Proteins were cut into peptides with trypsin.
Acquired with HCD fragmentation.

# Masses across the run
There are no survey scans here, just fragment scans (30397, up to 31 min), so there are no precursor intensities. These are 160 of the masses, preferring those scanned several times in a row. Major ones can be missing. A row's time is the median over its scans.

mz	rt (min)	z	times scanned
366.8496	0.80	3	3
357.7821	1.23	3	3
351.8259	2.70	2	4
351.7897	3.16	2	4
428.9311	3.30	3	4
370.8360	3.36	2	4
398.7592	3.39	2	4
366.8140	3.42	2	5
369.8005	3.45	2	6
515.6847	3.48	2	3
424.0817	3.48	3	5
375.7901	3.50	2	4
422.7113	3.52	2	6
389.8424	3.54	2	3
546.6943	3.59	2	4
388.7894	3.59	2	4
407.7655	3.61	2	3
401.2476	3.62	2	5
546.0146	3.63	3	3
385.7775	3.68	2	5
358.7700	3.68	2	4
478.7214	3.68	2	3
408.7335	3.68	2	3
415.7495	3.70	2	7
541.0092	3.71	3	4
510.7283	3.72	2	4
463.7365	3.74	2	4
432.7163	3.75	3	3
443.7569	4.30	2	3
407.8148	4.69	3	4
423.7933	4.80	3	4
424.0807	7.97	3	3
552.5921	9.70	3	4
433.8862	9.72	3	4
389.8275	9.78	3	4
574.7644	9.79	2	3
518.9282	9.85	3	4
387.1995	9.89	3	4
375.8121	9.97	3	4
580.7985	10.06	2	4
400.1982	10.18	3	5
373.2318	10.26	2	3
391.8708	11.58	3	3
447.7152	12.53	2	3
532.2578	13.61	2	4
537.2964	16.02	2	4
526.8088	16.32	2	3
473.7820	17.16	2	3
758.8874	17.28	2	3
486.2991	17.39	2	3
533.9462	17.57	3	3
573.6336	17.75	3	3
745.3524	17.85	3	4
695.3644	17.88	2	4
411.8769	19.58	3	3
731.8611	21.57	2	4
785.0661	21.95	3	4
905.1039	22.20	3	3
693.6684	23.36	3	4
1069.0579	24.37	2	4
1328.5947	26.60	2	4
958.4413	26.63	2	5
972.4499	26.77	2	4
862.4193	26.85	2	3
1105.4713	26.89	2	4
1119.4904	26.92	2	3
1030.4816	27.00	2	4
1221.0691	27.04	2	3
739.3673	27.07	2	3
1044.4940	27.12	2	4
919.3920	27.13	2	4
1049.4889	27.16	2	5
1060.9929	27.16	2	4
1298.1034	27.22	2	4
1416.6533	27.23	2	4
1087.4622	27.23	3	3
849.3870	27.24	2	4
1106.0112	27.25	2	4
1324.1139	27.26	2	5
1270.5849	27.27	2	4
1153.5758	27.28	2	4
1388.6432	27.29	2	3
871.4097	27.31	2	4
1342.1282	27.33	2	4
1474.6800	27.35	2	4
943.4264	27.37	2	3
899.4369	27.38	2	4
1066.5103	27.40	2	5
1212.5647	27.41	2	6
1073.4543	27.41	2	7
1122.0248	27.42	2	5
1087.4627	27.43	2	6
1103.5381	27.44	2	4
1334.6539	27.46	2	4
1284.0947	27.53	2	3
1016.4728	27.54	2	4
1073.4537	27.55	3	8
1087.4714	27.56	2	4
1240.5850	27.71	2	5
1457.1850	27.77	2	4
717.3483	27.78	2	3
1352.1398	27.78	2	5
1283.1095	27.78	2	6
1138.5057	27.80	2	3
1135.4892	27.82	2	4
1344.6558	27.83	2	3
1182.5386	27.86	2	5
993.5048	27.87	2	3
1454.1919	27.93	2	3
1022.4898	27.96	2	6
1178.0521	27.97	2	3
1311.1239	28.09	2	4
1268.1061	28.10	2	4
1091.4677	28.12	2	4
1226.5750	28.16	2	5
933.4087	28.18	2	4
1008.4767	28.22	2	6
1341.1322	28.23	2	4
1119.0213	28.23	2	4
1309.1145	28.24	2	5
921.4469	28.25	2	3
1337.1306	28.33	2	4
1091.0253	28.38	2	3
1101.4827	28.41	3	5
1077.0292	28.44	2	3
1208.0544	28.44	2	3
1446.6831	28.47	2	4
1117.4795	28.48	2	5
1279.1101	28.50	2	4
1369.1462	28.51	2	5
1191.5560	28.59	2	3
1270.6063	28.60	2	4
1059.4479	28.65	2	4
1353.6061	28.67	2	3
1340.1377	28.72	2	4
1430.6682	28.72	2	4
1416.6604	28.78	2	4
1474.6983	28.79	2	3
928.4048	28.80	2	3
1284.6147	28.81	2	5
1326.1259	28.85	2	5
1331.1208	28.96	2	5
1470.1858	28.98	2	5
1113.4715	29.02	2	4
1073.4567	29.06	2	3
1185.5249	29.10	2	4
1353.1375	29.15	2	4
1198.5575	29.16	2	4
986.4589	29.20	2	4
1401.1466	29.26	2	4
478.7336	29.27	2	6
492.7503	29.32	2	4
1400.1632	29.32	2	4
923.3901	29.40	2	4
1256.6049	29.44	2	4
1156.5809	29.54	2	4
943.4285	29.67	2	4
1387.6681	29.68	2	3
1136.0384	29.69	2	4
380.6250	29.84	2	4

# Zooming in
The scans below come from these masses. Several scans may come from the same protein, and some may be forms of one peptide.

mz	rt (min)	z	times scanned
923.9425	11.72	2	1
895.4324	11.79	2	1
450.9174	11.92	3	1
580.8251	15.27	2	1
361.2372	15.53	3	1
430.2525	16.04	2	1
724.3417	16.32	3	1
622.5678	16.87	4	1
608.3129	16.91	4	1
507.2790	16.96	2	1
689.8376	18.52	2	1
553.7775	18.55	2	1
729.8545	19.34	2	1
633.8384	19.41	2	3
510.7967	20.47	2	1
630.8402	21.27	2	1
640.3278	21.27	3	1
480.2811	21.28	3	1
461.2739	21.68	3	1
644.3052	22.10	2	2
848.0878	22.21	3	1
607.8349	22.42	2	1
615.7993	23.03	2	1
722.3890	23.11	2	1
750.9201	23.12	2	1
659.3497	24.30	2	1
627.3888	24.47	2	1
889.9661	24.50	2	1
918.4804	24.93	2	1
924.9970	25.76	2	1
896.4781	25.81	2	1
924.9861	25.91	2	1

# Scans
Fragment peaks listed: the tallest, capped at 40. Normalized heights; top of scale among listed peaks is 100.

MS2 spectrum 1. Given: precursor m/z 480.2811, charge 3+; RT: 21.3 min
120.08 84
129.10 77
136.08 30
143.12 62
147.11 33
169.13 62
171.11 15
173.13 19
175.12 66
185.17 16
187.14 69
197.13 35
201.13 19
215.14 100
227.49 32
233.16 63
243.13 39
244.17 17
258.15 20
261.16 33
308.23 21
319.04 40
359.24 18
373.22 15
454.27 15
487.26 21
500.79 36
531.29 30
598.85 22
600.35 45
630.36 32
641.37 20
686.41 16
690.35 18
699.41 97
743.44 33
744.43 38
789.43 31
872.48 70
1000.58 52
Peptide: IEPVKEIVD[+57.0215]IAR [moderate, 75%]
Ions assigned: 175.12 [y1], 359.24 [y3], 531.29 [y4], 630.36 [y5], 743.44 [y6], 872.48 [y7], 1000.58 [y8], 500.79 [y8^2+], 598.85 [y10^2+], 243.13 [b2], 215.14 [a2], 454.27 [int EPVK]

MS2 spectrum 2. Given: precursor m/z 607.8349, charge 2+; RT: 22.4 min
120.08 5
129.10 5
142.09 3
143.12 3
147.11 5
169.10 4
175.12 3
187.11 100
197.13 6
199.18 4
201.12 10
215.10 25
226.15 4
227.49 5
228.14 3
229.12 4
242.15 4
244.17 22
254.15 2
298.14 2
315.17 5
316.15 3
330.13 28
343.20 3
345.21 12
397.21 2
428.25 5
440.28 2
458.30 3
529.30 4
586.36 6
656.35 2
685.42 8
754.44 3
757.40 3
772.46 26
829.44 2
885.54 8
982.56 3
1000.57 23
Peptide: DVDLSVQLTPK [very strong, 99%]
Ions assigned: 147.11 [y1], 244.17 [y2], 345.21 [y3], 458.30 [y4], 586.36 [y5], 685.42 [y6], 772.46 [y7], 885.54 [y8], 1000.57 [y9], 215.10 [b2], 330.13 [b3], 129.10 [y1-H2O], 226.15 [y2-H2O], 440.28 [y4-H2O], 754.44 [y7-H2O], 982.56 [y9-H2O], 187.11 [a2], 201.12 [int LS], 228.14 [int VQ], 229.12 [int DL], 242.15 [int QL], 298.14 [int DLS-H2O], 315.17 [int SVQ], 316.15 [int DLS], 343.20 [int QLT], 428.25 [int LSVQ]

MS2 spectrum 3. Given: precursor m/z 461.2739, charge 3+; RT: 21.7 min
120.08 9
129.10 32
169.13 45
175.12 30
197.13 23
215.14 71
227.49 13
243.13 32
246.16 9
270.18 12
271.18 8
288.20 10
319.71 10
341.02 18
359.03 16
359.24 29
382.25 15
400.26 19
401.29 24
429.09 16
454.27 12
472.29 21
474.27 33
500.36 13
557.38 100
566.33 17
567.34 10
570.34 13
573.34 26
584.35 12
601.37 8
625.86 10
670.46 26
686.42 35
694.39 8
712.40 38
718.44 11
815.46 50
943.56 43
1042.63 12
Peptide: IEPVKEIVDIAR [very strong, 99%]
Ions assigned: 175.12 [y1], 246.16 [y2], 359.24 [y3], 474.27 [y4], 573.34 [y5], 686.42 [y6], 815.46 [y7], 943.56 [y8], 472.29 [y8^2+], 1042.63 [y9], 570.34 [y10^2+], 243.13 [b2], 625.86 [y11-H2O^2+], 215.14 [a2], 169.13 [int PV-CO], 197.13 [int PV], 454.27 [int EPVK]

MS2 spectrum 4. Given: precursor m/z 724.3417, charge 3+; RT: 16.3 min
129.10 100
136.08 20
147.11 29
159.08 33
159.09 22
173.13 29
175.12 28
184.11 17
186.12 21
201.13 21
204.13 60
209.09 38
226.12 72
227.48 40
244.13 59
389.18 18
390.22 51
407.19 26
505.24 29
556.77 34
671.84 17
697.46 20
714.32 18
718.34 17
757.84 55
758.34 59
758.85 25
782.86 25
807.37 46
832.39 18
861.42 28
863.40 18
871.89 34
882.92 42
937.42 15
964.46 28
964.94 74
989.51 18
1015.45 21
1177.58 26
Peptide: DKYTVEEESTKDQIDWGK [very strong, 99%]
Ions assigned: 147.11 [y1], 204.13 [y2], 390.22 [y3], 505.24 [y4], 861.42 [y7], 989.51 [y8], 1177.58 [y10], 718.34 [y12^2+], 782.86 [y13^2+], 832.39 [y14^2+], 882.92 [y15^2+], 964.46 [y16^2+], 244.13 [b2], 407.19 [b3], 129.10 [y1-H2O], 186.12 [y2-H2O], 226.12 [b2-H2O], 389.18 [b3-H2O], 173.13 [int TV-CO], 201.13 [int TV], 136.08 [imm. Y], 159.09 [imm. W]

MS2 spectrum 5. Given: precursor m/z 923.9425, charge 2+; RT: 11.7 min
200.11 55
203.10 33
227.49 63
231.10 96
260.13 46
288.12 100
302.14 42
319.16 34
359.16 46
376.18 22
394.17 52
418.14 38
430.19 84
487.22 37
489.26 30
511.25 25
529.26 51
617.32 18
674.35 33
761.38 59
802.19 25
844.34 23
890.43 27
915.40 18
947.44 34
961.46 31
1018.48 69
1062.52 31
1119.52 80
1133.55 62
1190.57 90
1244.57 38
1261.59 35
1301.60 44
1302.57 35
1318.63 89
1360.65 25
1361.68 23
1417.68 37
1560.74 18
Peptide: TEAQVQATAE[+57.0215]SGQNVEK [moderate, 75%]
Ions assigned: 489.26 [y4], 617.32 [y5], 674.35 [y6], 761.38 [y7], 947.44 [y8], 1018.48 [y9], 1119.52 [y10], 1190.57 [y11], 1318.63 [y12], 1417.68 [y13], 231.10 [b2], 302.14 [b3], 430.19 [b4], 529.26 [b5], 1301.60 [y12-NH3], 511.25 [b5-H2O], 203.10 [a2], 359.16 [int TAE[+57.0215]]

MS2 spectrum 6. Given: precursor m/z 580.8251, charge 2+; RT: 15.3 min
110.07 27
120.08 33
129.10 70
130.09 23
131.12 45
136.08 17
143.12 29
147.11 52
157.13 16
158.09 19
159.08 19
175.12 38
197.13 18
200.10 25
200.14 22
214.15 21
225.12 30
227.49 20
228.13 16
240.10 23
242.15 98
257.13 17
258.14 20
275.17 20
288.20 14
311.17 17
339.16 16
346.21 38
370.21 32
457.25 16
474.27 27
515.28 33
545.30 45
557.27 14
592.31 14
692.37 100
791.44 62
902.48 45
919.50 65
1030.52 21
Peptide: IQQVFAQAQK [very strong, 99%]
Ions assigned: 147.11 [y1], 275.17 [y2], 346.21 [y3], 474.27 [y4], 545.30 [y5], 692.37 [y6], 791.44 [y7], 919.50 [y8], 242.15 [b2], 370.21 [b3], 129.10 [y1-H2O], 130.09 [y1-NH3], 258.14 [y2-NH3], 457.25 [y4-NH3], 902.48 [y8-NH3], 1030.52 [y9-NH3], 225.12 [b2-NH3], 214.15 [a2], 200.10 [int AQ], 200.14 [int QV-CO], 228.13 [int QV], 257.13 [int QQ], 120.08 [imm. F]

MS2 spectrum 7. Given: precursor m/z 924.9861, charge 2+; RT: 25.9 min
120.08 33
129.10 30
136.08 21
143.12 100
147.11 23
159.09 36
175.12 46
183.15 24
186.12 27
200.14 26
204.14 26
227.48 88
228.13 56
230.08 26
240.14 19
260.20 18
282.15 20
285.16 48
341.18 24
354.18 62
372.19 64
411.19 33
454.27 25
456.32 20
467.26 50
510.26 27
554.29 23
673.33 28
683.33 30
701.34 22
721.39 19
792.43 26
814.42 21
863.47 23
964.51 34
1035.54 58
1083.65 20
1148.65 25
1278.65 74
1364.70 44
Peptide: [+57.0215]-IGGSISEIATAAEQFLGK [moderate, 75%]
Ions assigned: 147.11 [y1], 204.14 [y2], 721.39 [y6], 792.43 [y7], 863.47 [y8], 964.51 [y9], 1035.54 [y10], 1148.65 [y11], 1364.70 [y13], 228.13 [b2], 285.16 [b3], 372.19 [b4], 701.34 [b7], 814.42 [b8], 129.10 [y1-H2O], 186.12 [y2-H2O], 354.18 [b4-H2O], 467.26 [b5-H2O], 554.29 [b6-H2O], 683.33 [b7-H2O], 143.12 [a1], 200.14 [a2], 120.08 [imm. F]

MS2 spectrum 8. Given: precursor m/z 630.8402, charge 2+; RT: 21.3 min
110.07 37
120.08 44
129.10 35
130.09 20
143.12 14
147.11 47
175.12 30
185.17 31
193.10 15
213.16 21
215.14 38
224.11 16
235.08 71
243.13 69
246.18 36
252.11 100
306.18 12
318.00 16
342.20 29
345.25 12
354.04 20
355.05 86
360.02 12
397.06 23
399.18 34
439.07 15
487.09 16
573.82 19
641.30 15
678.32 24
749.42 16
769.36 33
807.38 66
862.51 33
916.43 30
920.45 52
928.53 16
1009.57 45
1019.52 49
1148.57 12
Peptide: NHFLEQFVVK [very strong, 99%]
Ions assigned: 147.11 [y1], 246.18 [y2], 345.25 [y3], 749.42 [y6], 862.51 [y7], 1009.57 [y8], 573.82 [y9^2+], 252.11 [b2], 399.18 [b3], 641.30 [b5], 769.36 [b6], 916.43 [b7], 129.10 [y1-H2O], 130.09 [y1-NH3], 235.08 [b2-NH3], 224.11 [a2], 215.14 [int LE-CO], 243.13 [int LE], 110.07 [imm. H], 120.08 [imm. F]

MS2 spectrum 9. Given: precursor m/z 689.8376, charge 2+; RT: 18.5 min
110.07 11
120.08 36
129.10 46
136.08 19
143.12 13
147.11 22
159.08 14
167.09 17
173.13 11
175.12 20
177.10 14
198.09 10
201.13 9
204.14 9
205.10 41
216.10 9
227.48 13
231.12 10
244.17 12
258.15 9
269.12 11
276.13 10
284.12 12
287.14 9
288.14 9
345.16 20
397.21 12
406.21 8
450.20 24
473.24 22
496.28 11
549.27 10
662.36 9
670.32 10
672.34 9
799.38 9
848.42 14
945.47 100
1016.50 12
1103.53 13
Peptide: FGASAPGEVVM[+57.0215]EK [weak, 50%]; or FGASAPGEVVME[+57.0215]K [very weak, 15%]; or FGASAPGE[+57.0215]VVMEK [very weak, 5%]
Ions assigned, assuming the first: 147.11 [y1], 662.36 [y5], 848.42 [y7], 945.47 [y8], 473.24 [y8^2+], 1016.50 [y9], 205.10 [b2], 276.13 [b3], 1103.53 [b11], 129.10 [y1-H2O], 258.15 [y2-H2O], 345.16 [b4-H2O], 177.10 [a2], 159.08 [int AS], 284.12 [int PGE], 287.14 [int GASA], 288.14 [int VM[+57.0215]], 670.32 [int PGEVVM[+57.0215]], 120.08 [imm. F]

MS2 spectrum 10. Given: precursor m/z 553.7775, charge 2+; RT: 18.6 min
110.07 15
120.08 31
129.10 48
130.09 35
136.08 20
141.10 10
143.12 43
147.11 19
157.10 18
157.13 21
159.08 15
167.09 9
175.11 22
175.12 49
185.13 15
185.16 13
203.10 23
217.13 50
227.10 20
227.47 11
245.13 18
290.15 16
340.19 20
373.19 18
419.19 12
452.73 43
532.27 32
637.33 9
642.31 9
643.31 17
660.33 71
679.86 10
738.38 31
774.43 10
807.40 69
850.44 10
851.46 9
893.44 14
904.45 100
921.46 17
Peptide: TTPFQIEDR [very strong, 99%]
Ions assigned: 175.12 [y1], 290.15 [y2], 419.19 [y3], 532.27 [y4], 660.33 [y5], 807.40 [y6], 904.45 [y7], 452.73 [y7^2+], 203.10 [b2], 175.11 [a2], 217.13 [int PF-CO], 245.13 [int PF], 373.19 [int PFQ], 120.08 [imm. F]

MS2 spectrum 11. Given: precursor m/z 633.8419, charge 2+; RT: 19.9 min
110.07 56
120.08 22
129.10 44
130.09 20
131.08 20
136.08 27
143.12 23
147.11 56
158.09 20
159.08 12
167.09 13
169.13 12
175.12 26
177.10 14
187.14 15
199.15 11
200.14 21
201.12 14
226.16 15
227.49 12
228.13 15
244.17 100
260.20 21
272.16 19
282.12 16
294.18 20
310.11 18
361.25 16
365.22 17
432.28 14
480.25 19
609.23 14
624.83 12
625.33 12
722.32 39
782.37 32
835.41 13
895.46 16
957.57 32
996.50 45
Peptide: N[+0.9840]GHGAGNIIATLK [very strong, 98%]
Ions assigned: 147.11 [y1], 260.20 [y2], 361.25 [y3], 432.28 [y4], 957.57 [y10], 310.11 [b3], 609.23 [b7], 722.32 [b8], 835.41 [b9], 129.10 [y1-H2O], 130.09 [y1-NH3], 282.12 [a3], 624.83 [prec-H2O^2+], 625.33 [prec-NH3^2+], 110.07 [imm. H]

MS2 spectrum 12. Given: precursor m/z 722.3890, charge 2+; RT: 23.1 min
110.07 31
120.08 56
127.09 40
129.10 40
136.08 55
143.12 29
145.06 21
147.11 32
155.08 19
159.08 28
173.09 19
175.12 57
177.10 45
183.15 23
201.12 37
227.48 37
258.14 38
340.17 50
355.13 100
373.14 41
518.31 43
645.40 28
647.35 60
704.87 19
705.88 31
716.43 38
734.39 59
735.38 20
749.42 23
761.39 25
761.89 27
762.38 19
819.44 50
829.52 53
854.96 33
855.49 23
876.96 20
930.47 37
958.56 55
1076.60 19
Peptide: EAD[+57.0215]LELAAQSIVK [weak, 40%]; or [+57.0215]-EADLELAAQSIVK [very weak, 20%]; or E[+57.0215]ADLELAAQSIVK [very weak, 15%]
Ions assigned, assuming the first: 147.11 [y1], 645.40 [y6], 716.43 [y7], 829.52 [y8], 958.56 [y9], 373.14 [b3], 129.10 [y1-H2O], 355.13 [b3-H2O], 173.09 [a2]

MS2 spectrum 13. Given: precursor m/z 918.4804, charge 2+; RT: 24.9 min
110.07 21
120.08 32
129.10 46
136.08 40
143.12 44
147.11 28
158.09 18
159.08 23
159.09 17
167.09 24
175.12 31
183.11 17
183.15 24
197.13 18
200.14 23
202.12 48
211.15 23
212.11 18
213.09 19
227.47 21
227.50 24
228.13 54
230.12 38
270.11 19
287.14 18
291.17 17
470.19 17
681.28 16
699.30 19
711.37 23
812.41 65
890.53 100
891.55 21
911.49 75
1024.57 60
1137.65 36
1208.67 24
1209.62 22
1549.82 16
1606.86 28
Peptide: [+57.0215]-TAGPDEALIVTGSYLGSK [strong, 85%]
Ions assigned: 147.11 [y1], 291.17 [y3], 711.37 [y7], 812.41 [y8], 911.49 [y9], 1024.57 [y10], 1137.65 [y11], 1208.67 [y12], 1549.82 [y15], 1606.86 [y16], 159.08 [b1], 230.12 [b2], 287.14 [b3], 699.30 [b7], 129.10 [y1-H2O], 212.11 [b2-H2O], 681.28 [b7-H2O], 202.12 [a2], 270.11 [int GPD], 136.08 [imm. Y]

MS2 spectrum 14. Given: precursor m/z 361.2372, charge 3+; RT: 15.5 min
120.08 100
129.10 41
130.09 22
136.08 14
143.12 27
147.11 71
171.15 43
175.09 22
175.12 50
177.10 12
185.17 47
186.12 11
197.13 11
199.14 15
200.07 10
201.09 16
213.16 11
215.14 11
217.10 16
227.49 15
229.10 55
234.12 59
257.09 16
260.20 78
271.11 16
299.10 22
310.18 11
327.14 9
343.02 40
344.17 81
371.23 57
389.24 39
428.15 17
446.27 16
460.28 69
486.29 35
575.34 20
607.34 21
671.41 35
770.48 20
Peptide: VVIVGKPLEK [strong, 95%]
Ions assigned: 147.11 [y1], 389.24 [y3], 486.29 [y4], 671.41 [y6], 770.48 [y7], 199.14 [b2], 129.10 [y1-H2O], 130.09 [y1-NH3], 371.23 [y3-H2O], 171.15 [a2]

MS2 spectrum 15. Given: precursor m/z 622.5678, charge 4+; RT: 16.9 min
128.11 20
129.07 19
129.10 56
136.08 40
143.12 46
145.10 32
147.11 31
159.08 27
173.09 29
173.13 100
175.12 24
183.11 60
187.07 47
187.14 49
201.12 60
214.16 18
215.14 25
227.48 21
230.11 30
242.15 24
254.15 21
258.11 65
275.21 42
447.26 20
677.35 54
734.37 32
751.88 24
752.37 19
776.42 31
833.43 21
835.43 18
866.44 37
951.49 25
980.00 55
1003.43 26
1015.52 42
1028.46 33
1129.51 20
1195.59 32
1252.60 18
Peptide: VTAGEAGGITQH[+57.0215]IGAYQVTEGDKK [weak, 50%]; or VTAGEAGGITQHIGAYQVTE[+57.0215]GDKK [very weak, 15%]
Ions assigned, assuming the first: 147.11 [y1], 275.21 [y2], 447.26 [y4], 677.35 [y6], 776.42 [y7], 1195.59 [y11], 751.88 [y13^2+], 866.44 [y15^2+], 951.49 [y17^2+], 980.00 [y18^2+], 1015.52 [y19^2+], 201.12 [b2], 129.10 [y1-H2O], 183.11 [b2-H2O], 254.15 [b3-H2O], 173.13 [a2], 129.07 [int AG], 145.10 [int TA-CO], 159.08 [int GE-CO], 173.09 [int TA], 187.07 [int GE], 187.14 [int IT-CO], 215.14 [int IT], 230.11 [int TQ], 242.15 [int IGA], 258.11 [int AGE], 136.08 [imm. Y]

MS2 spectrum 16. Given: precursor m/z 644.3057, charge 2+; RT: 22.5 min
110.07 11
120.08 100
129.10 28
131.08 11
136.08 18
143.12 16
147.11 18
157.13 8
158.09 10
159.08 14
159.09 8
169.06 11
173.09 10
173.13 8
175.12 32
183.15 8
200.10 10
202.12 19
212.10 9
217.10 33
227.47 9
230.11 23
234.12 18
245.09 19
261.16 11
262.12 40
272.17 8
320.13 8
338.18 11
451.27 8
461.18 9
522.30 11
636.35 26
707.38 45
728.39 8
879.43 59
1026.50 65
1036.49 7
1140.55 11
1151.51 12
Peptide: FNFD[+57.0215]ANALYR [strong, 90%]
Ions assigned: 175.12 [y1], 338.18 [y2], 451.27 [y3], 522.30 [y4], 636.35 [y5], 707.38 [y6], 879.43 [y7], 1026.50 [y8], 1140.55 [y9], 262.12 [b2], 158.09 [y1-NH3], 245.09 [b2-NH3], 234.12 [a2], 320.13 [int FD[+57.0215]], 120.08 [imm. F], 136.08 [imm. Y]

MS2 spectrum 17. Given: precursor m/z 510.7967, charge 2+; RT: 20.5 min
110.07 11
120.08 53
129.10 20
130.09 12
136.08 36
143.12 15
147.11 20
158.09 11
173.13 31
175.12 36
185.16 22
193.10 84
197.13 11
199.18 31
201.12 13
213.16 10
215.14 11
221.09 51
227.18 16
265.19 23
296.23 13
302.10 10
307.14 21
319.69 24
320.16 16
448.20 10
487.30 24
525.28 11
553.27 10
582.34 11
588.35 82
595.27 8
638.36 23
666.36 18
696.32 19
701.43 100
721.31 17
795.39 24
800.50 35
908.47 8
Peptide: GYVLTLQAR [very strong, 99%]
Ions assigned: 175.12 [y1], 487.30 [y4], 588.35 [y5], 701.43 [y6], 800.50 [y7], 221.09 [b2], 320.16 [b3], 158.09 [y1-NH3], 193.10 [a2], 185.16 [int VL-CO], 197.13 [int LT-H2O], 213.16 [int VL], 215.14 [int LT], 136.08 [imm. Y]

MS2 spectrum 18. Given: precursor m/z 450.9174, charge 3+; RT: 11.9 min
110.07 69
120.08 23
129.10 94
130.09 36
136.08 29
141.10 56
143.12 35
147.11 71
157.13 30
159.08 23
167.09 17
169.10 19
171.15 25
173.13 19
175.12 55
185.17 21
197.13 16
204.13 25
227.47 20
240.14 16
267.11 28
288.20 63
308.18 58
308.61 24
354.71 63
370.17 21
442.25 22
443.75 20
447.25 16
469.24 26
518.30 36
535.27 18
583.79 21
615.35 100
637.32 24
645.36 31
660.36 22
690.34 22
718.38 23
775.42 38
Peptide: HEKLEVPASNVK [strong, 95%]
Ions assigned: 147.11 [y1], 447.25 [y4], 518.30 [y5], 615.35 [y6], 308.18 [y6^2+], 267.11 [b2], 637.32 [b5], 129.10 [y1-H2O], 130.09 [y1-NH3], 718.38 [b6-H2O], 443.75 [b8-H2O^2+], 370.17 [int PASN], 469.24 [int PASNV], 110.07 [imm. H]

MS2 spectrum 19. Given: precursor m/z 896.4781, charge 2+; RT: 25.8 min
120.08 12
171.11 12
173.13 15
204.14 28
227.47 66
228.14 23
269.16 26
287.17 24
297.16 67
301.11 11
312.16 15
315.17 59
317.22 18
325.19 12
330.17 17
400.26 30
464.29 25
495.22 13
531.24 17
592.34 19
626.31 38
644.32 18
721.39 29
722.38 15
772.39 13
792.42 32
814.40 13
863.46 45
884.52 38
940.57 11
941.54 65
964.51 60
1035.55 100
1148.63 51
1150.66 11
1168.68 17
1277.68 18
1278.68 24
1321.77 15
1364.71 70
Peptide: IGGSISEIATAAEQFLGK [very strong, 99%]
Ions assigned: 204.14 [y2], 317.22 [y3], 464.29 [y4], 592.34 [y5], 721.39 [y6], 792.42 [y7], 863.46 [y8], 964.51 [y9], 1035.55 [y10], 1148.63 [y11], 1277.68 [y12], 1364.71 [y13], 171.11 [b2], 228.14 [b3], 315.17 [b4], 644.32 [b7], 297.16 [b4-H2O], 626.31 [b7-H2O], 287.17 [a4], 312.16 [int ISE-H2O], 330.17 [int ISE], 120.08 [imm. F], 1278.68 [y12 M+1]

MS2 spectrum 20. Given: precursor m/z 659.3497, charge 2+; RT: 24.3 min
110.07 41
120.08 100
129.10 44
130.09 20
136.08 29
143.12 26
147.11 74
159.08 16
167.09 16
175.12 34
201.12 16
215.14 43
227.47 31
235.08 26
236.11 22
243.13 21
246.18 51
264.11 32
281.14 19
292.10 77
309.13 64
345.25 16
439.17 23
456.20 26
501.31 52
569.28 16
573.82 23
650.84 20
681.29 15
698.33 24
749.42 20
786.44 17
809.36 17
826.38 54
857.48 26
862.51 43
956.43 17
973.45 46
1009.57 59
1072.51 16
Peptide: [+57.0215]-NHFLEQFVVK [weak, 45%]; or NH[+57.0215]FLEQFVVK [very weak, 35%]
Ions assigned, assuming the first: 147.11 [y1], 246.18 [y2], 345.25 [y3], 749.42 [y6], 862.51 [y7], 1009.57 [y8], 573.82 [y9^2+], 309.13 [b2], 456.20 [b3], 569.28 [b4], 698.33 [b5], 826.38 [b6], 973.45 [b7], 1072.51 [b8], 129.10 [y1-H2O], 130.09 [y1-NH3], 292.10 [b2-NH3], 439.17 [b3-NH3], 681.29 [b5-NH3], 809.36 [b6-NH3], 956.43 [b7-NH3], 281.14 [a2], 650.84 [prec-NH3^2+], 215.14 [int LE-CO], 243.13 [int LE], 110.07 [imm. H], 120.08 [imm. F]

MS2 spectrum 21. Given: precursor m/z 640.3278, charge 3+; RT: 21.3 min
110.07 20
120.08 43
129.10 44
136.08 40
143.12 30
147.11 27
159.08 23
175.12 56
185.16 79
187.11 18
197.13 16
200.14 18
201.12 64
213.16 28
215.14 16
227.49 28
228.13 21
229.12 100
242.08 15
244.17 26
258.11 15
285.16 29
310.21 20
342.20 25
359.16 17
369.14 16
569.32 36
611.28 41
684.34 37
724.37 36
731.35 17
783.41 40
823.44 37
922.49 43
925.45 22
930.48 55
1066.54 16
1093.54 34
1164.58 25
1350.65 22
Peptide: VEIVQGEAYFVDAHSVR [very strong, 99%]
Ions assigned: 175.12 [y1], 569.32 [y5], 285.16 [y5^2+], 684.34 [y6], 783.41 [y7], 930.48 [y8], 1093.54 [y9], 1164.58 [y10], 229.12 [b2], 342.20 [b3], 1350.65 [b12], 201.12 [a2], 185.16 [int IV-CO], 187.11 [int SV], 200.14 [int VQ-CO], 213.16 [int IV], 228.13 [int VQ], 258.11 [int GEA], 110.07 [imm. H], 120.08 [imm. F], 136.08 [imm. Y]

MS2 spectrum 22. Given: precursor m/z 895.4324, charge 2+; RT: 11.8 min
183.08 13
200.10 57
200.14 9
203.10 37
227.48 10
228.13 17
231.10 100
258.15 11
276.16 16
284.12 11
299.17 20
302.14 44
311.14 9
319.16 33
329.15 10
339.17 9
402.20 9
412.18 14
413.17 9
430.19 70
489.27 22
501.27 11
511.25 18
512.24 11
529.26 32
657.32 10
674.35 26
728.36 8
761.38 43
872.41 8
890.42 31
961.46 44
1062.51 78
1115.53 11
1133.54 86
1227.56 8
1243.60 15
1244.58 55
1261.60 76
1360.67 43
Peptide: TEAQVQATAESGQNVEK [very strong, 99%]
Ions assigned: 276.16 [y2], 489.27 [y4], 674.35 [y6], 761.38 [y7], 890.42 [y8], 961.46 [y9], 1062.51 [y10], 1133.54 [y11], 1261.60 [y12], 1360.67 [y13], 231.10 [b2], 302.14 [b3], 430.19 [b4], 529.26 [b5], 657.32 [b6], 728.36 [b7], 258.15 [y2-H2O], 872.41 [y8-H2O], 1115.53 [y11-H2O], 1243.60 [y12-H2O], 1244.58 [y12-NH3], 284.12 [b3-H2O], 412.18 [b4-H2O], 511.25 [b5-H2O], 512.24 [b5-NH3], 203.10 [a2], 402.20 [a4], 501.27 [a5], 200.10 [int AQ], 200.14 [int QV-CO], 228.13 [int QV], 299.17 [int AQV], 311.14 [int EAQ-H2O], 329.15 [int EAQ]

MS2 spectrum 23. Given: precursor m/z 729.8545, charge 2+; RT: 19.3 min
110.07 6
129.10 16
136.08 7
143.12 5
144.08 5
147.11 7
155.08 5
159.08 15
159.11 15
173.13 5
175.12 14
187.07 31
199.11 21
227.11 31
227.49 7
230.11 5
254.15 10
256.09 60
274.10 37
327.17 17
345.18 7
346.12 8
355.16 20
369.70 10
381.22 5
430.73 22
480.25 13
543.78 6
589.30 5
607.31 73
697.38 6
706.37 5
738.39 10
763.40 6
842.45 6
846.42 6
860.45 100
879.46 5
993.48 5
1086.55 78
Peptide: GESVPEPGVPESFK [very strong, 99%]
Ions assigned: 147.11 [y1], 607.31 [y5], 763.40 [y7], 860.45 [y8], 430.73 [y8^2+], 1086.55 [y10], 543.78 [y10^2+], 187.07 [b2], 274.10 [b3], 129.10 [y1-H2O], 589.30 [y5-H2O], 842.45 [y8-H2O], 256.09 [b3-H2O], 355.16 [b4-H2O], 159.08 [a2], 155.08 [int PG], 254.15 [int PGV], 480.25 [int PEPGV]

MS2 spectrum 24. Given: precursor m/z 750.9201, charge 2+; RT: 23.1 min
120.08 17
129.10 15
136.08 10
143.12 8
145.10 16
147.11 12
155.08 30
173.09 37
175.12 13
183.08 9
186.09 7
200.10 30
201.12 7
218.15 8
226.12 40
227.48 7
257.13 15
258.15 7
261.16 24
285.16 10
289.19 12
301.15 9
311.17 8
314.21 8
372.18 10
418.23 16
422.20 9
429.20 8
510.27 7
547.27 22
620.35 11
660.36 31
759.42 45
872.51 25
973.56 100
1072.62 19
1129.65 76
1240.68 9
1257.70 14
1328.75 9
Peptide: ATAQGVTIVIEEAAK [very strong, 99%]
Ions assigned: 147.11 [y1], 218.15 [y2], 289.19 [y3], 418.23 [y4], 547.27 [y5], 660.36 [y6], 759.42 [y7], 872.51 [y8], 973.56 [y9], 1072.62 [y10], 1129.65 [y11], 1257.70 [y12], 1328.75 [y13], 173.09 [b2], 372.18 [b4], 429.20 [b5], 129.10 [y1-H2O], 201.12 [y2-NH3], 1240.68 [y12-NH3], 620.35 [y12-H2O^2+], 155.08 [b2-H2O], 226.12 [b3-H2O], 510.27 [b6-H2O], 145.10 [a2], 186.09 [int QG], 200.10 [int AQ], 257.13 [int AQG], 285.16 [int QGV], 301.15 [int TAQ], 314.21 [int VTI]

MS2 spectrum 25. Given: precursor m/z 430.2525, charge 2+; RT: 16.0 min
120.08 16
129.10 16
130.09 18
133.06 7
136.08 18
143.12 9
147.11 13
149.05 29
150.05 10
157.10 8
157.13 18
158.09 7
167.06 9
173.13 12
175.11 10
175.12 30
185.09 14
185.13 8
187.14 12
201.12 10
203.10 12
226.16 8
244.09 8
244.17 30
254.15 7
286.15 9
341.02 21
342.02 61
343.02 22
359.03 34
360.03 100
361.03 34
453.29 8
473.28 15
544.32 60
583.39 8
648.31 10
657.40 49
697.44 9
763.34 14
Peptide: TTIANALR [strong, 90%]
Ions assigned: 473.28 [y4], 544.32 [y5], 657.40 [y6], 203.10 [b2], 158.09 [y1-NH3], 185.09 [b2-H2O], 175.11 [a2]

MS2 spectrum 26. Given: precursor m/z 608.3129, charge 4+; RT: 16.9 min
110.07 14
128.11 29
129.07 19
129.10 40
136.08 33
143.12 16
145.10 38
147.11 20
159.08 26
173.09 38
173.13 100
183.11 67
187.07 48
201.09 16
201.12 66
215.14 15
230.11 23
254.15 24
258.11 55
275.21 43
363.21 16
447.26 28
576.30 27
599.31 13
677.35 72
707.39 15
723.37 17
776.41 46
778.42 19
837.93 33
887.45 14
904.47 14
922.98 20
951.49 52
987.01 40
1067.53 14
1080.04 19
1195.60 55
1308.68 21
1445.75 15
Peptide: VTAGEAGGITQHIGAYQVTEGDKK [very strong, 99%]
Ions assigned: 147.11 [y1], 275.21 [y2], 447.26 [y4], 576.30 [y5], 677.35 [y6], 776.41 [y7], 904.47 [y8], 1067.53 [y9], 1195.60 [y11], 1308.68 [y12], 1445.75 [y13], 723.37 [y13^2+], 837.93 [y15^2+], 922.98 [y17^2+], 951.49 [y18^2+], 987.01 [y19^2+], 1080.04 [y21^2+], 201.12 [b2], 129.10 [y1-H2O], 887.45 [y8-NH3], 183.11 [b2-H2O], 254.15 [b3-H2O], 173.13 [a2], 129.07 [int AG], 145.10 [int TA-CO], 159.08 [int GE-CO], 173.09 [int TA], 187.07 [int GE], 201.09 [int EA], 215.14 [int IT], 230.11 [int TQ], 258.11 [int AGE], 110.07 [imm. H], 136.08 [imm. Y]

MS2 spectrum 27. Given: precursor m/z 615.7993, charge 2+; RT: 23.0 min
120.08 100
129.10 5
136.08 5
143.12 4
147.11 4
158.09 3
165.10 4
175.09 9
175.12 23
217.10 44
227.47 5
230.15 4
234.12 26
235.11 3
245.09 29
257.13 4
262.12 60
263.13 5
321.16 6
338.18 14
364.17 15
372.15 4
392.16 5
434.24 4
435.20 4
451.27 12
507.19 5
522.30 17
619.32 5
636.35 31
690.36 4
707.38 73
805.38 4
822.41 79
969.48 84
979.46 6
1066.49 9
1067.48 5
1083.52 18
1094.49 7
Against scan 16, this peptide measures about 57.01 Da lighter. The peaks in common include scan 16's b2, y1, y2, y3, y4, y5 and y6. Moved by the same mass: that scan's y7 to 822.41, y8 to 969.48, y9 to 1083.52.
Peptide: FNFDANALYR [very strong, 99%]
Ions assigned: 175.12 [y1], 338.18 [y2], 451.27 [y3], 522.30 [y4], 636.35 [y5], 707.38 [y6], 822.41 [y7], 969.48 [y8], 1083.52 [y9], 262.12 [b2], 158.09 [y1-NH3], 321.16 [y2-NH3], 434.24 [y3-NH3], 619.32 [y5-NH3], 690.36 [y6-NH3], 805.38 [y7-NH3], 1066.49 [y9-NH3], 245.09 [b2-NH3], 392.16 [b3-NH3], 507.19 [b4-NH3], 234.12 [a2], 257.13 [int ANA], 372.15 [int DANA], 120.08 [imm. F], 136.08 [imm. Y]

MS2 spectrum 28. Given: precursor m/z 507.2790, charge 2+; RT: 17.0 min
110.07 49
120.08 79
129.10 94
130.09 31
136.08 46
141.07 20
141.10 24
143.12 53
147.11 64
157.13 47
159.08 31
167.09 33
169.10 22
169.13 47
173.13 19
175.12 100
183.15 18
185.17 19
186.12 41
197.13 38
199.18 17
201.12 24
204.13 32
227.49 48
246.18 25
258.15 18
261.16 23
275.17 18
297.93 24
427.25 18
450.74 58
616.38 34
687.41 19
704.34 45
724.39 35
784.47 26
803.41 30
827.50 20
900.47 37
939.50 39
Peptide: IPVE[+57.0215]ELEK [very weak, 35%]; or IPVEE[+57.0215]LEK [very weak, 35%]
Ions assigned, assuming the first: 147.11 [y1], 704.34 [y5], 803.41 [y6], 900.47 [y7], 450.74 [y7^2+], 129.10 [y1-H2O], 130.09 [y1-NH3], 258.15 [y2-H2O], 183.15 [a2]

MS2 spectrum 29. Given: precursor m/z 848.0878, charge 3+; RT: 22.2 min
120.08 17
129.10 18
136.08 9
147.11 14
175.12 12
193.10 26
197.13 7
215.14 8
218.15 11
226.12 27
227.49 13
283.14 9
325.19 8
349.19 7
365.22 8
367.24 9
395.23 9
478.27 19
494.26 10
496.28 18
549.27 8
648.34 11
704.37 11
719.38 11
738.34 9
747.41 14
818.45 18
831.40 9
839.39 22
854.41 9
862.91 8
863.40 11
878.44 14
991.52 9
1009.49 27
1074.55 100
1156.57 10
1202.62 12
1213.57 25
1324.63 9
Peptide: [+57.0215]-YKEAVVAPQGTQGFGLTEDEFAK [moderate, 65%]
Ions assigned: 147.11 [y1], 218.15 [y2], 365.22 [y3], 494.26 [y4], 738.34 [y6], 839.39 [y7], 1009.49 [y9], 1156.57 [y10], 1213.57 [y11], 862.91 [y16^2+], 349.19 [b2], 549.27 [b4], 648.34 [b5], 747.41 [b6], 818.45 [b7], 129.10 [y1-H2O], 1324.63 [y12-NH3], 854.41 [y16-NH3^2+], 193.10 [a1], 197.13 [int LT-H2O], 215.14 [int LT], 226.12 [int PQ], 283.14 [int PQG], 367.24 [int VVAP], 120.08 [imm. F], 136.08 [imm. Y]

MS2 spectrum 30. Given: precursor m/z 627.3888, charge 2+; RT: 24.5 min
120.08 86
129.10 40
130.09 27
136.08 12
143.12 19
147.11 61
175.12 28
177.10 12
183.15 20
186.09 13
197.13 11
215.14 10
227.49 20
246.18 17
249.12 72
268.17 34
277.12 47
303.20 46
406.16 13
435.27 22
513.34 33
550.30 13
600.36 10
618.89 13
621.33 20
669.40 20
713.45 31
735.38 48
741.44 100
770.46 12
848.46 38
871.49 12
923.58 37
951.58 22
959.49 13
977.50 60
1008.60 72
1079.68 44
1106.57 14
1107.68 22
Peptide: RGPLFGLPIGVK [moderate, 80%]
Ions assigned: 147.11 [y1], 246.18 [y2], 303.20 [y3], 513.34 [y5], 741.44 [b7], 951.58 [b9], 1008.60 [b10], 1107.68 [b11], 129.10 [y1-H2O], 130.09 [y1-NH3], 713.45 [a7], 923.58 [a9], 1079.68 [a11], 618.89 [prec-NH3^2+], 268.17 [int GPL], 120.08 [imm. F]

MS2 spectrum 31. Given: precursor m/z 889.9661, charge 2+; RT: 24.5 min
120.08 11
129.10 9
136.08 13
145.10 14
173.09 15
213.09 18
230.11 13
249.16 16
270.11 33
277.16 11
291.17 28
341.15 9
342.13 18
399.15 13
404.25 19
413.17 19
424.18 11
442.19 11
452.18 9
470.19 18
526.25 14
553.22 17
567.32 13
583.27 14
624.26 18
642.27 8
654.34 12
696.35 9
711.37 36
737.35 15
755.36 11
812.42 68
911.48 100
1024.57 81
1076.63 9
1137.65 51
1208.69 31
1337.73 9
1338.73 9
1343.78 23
Against scan 13, the neutral mass is about 57.03 Da lighter. Shared peaks include scan 13's y3, y7, y8, y9, y10, y11 and y12. Shifted by that mass: scan 13's b2 to 173.09, b3 to 230.11, b7 to 642.27.
Peptide: TAGPDEALIVTGSYLGSK [very strong, 99%]
Ions assigned: 291.17 [y3], 404.25 [y4], 567.32 [y5], 654.34 [y6], 711.37 [y7], 812.42 [y8], 911.48 [y9], 1024.57 [y10], 1137.65 [y11], 1208.69 [y12], 1337.73 [y13], 173.09 [b2], 230.11 [b3], 442.19 [b5], 642.27 [b7], 755.36 [b8], 129.10 [y1-H2O], 424.18 [b5-H2O], 553.22 [b6-H2O], 624.26 [b7-H2O], 737.35 [b8-H2O], 145.10 [a2], 213.09 [int PD], 249.16 [int YL-CO], 270.11 [int GPD], 277.16 [int YL], 341.15 [int AGPD], 342.13 [int PDE], 399.15 [int GPDE], 413.17 [int PDEA], 526.25 [int PDEAL], 136.08 [imm. Y], 1338.73 [y13 M+1]

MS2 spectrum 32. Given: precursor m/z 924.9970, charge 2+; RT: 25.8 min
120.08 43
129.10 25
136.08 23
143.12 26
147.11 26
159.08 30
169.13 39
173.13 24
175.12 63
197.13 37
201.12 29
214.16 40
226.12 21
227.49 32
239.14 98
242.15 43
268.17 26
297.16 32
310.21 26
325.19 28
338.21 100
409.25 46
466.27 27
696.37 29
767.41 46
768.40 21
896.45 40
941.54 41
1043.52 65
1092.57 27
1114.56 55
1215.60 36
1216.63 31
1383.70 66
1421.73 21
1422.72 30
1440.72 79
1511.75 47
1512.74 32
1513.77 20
Peptide: IGGSISEIATAAE[+57.0215]QFLGK [very weak, 35%]
Ions assigned: 147.11 [y1], 1092.57 [y10], 1421.73 [y13], 129.10 [y1-H2O], 297.16 [b4-H2O], 143.12 [a2], 120.08 [imm. F], 1422.72 [y13 M+1]

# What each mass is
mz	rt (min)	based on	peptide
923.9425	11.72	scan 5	TEAQVQATAE[+57.0215]SGQNVEK (uncertain)
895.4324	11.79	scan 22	TEAQVQATAESGQNVEK
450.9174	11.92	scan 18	HEKLEVPASNVK
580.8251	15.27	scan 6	IQQVFAQAQK
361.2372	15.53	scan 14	VVIVGKPLEK
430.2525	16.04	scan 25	TTIANALR
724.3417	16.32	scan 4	DKYTVEEESTKDQIDWGK
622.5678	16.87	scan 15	VTAGEAGGITQH[+57.0215]IGAYQVTEGDKK (only a guess)
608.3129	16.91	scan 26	VTAGEAGGITQHIGAYQVTEGDKK
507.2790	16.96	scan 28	IPVE[+57.0215]ELEK (only a guess)
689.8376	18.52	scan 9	FGASAPGEVVM[+57.0215]EK (uncertain)
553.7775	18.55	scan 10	TTPFQIEDR
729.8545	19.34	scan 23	GESVPEPGVPESFK
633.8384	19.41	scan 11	N[+0.9840]GHGAGNIIATLK
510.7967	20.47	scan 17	GYVLTLQAR
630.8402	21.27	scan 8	NHFLEQFVVK
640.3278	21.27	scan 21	VEIVQGEAYFVDAHSVR
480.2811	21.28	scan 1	IEPVKEIVD[+57.0215]IAR (uncertain)
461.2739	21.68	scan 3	IEPVKEIVDIAR
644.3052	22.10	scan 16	FNFD[+57.0215]ANALYR
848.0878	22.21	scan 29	[+57.0215]-YKEAVVAPQGTQGFGLTEDEFAK (uncertain)
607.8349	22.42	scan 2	DVDLSVQLTPK
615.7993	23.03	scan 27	FNFDANALYR
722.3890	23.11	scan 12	EAD[+57.0215]LELAAQSIVK (only a guess)
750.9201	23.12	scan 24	ATAQGVTIVIEEAAK
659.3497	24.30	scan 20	[+57.0215]-NHFLEQFVVK (only a guess)
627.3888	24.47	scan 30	RGPLFGLPIGVK (uncertain)
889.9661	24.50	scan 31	TAGPDEALIVTGSYLGSK
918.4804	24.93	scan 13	[+57.0215]-TAGPDEALIVTGSYLGSK
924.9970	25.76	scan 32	IGGSISEIATAAE[+57.0215]QFLGK (only a guess)
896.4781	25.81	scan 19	IGGSISEIATAAEQFLGK
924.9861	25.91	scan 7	[+57.0215]-IGGSISEIATAAEQFLGK (uncertain)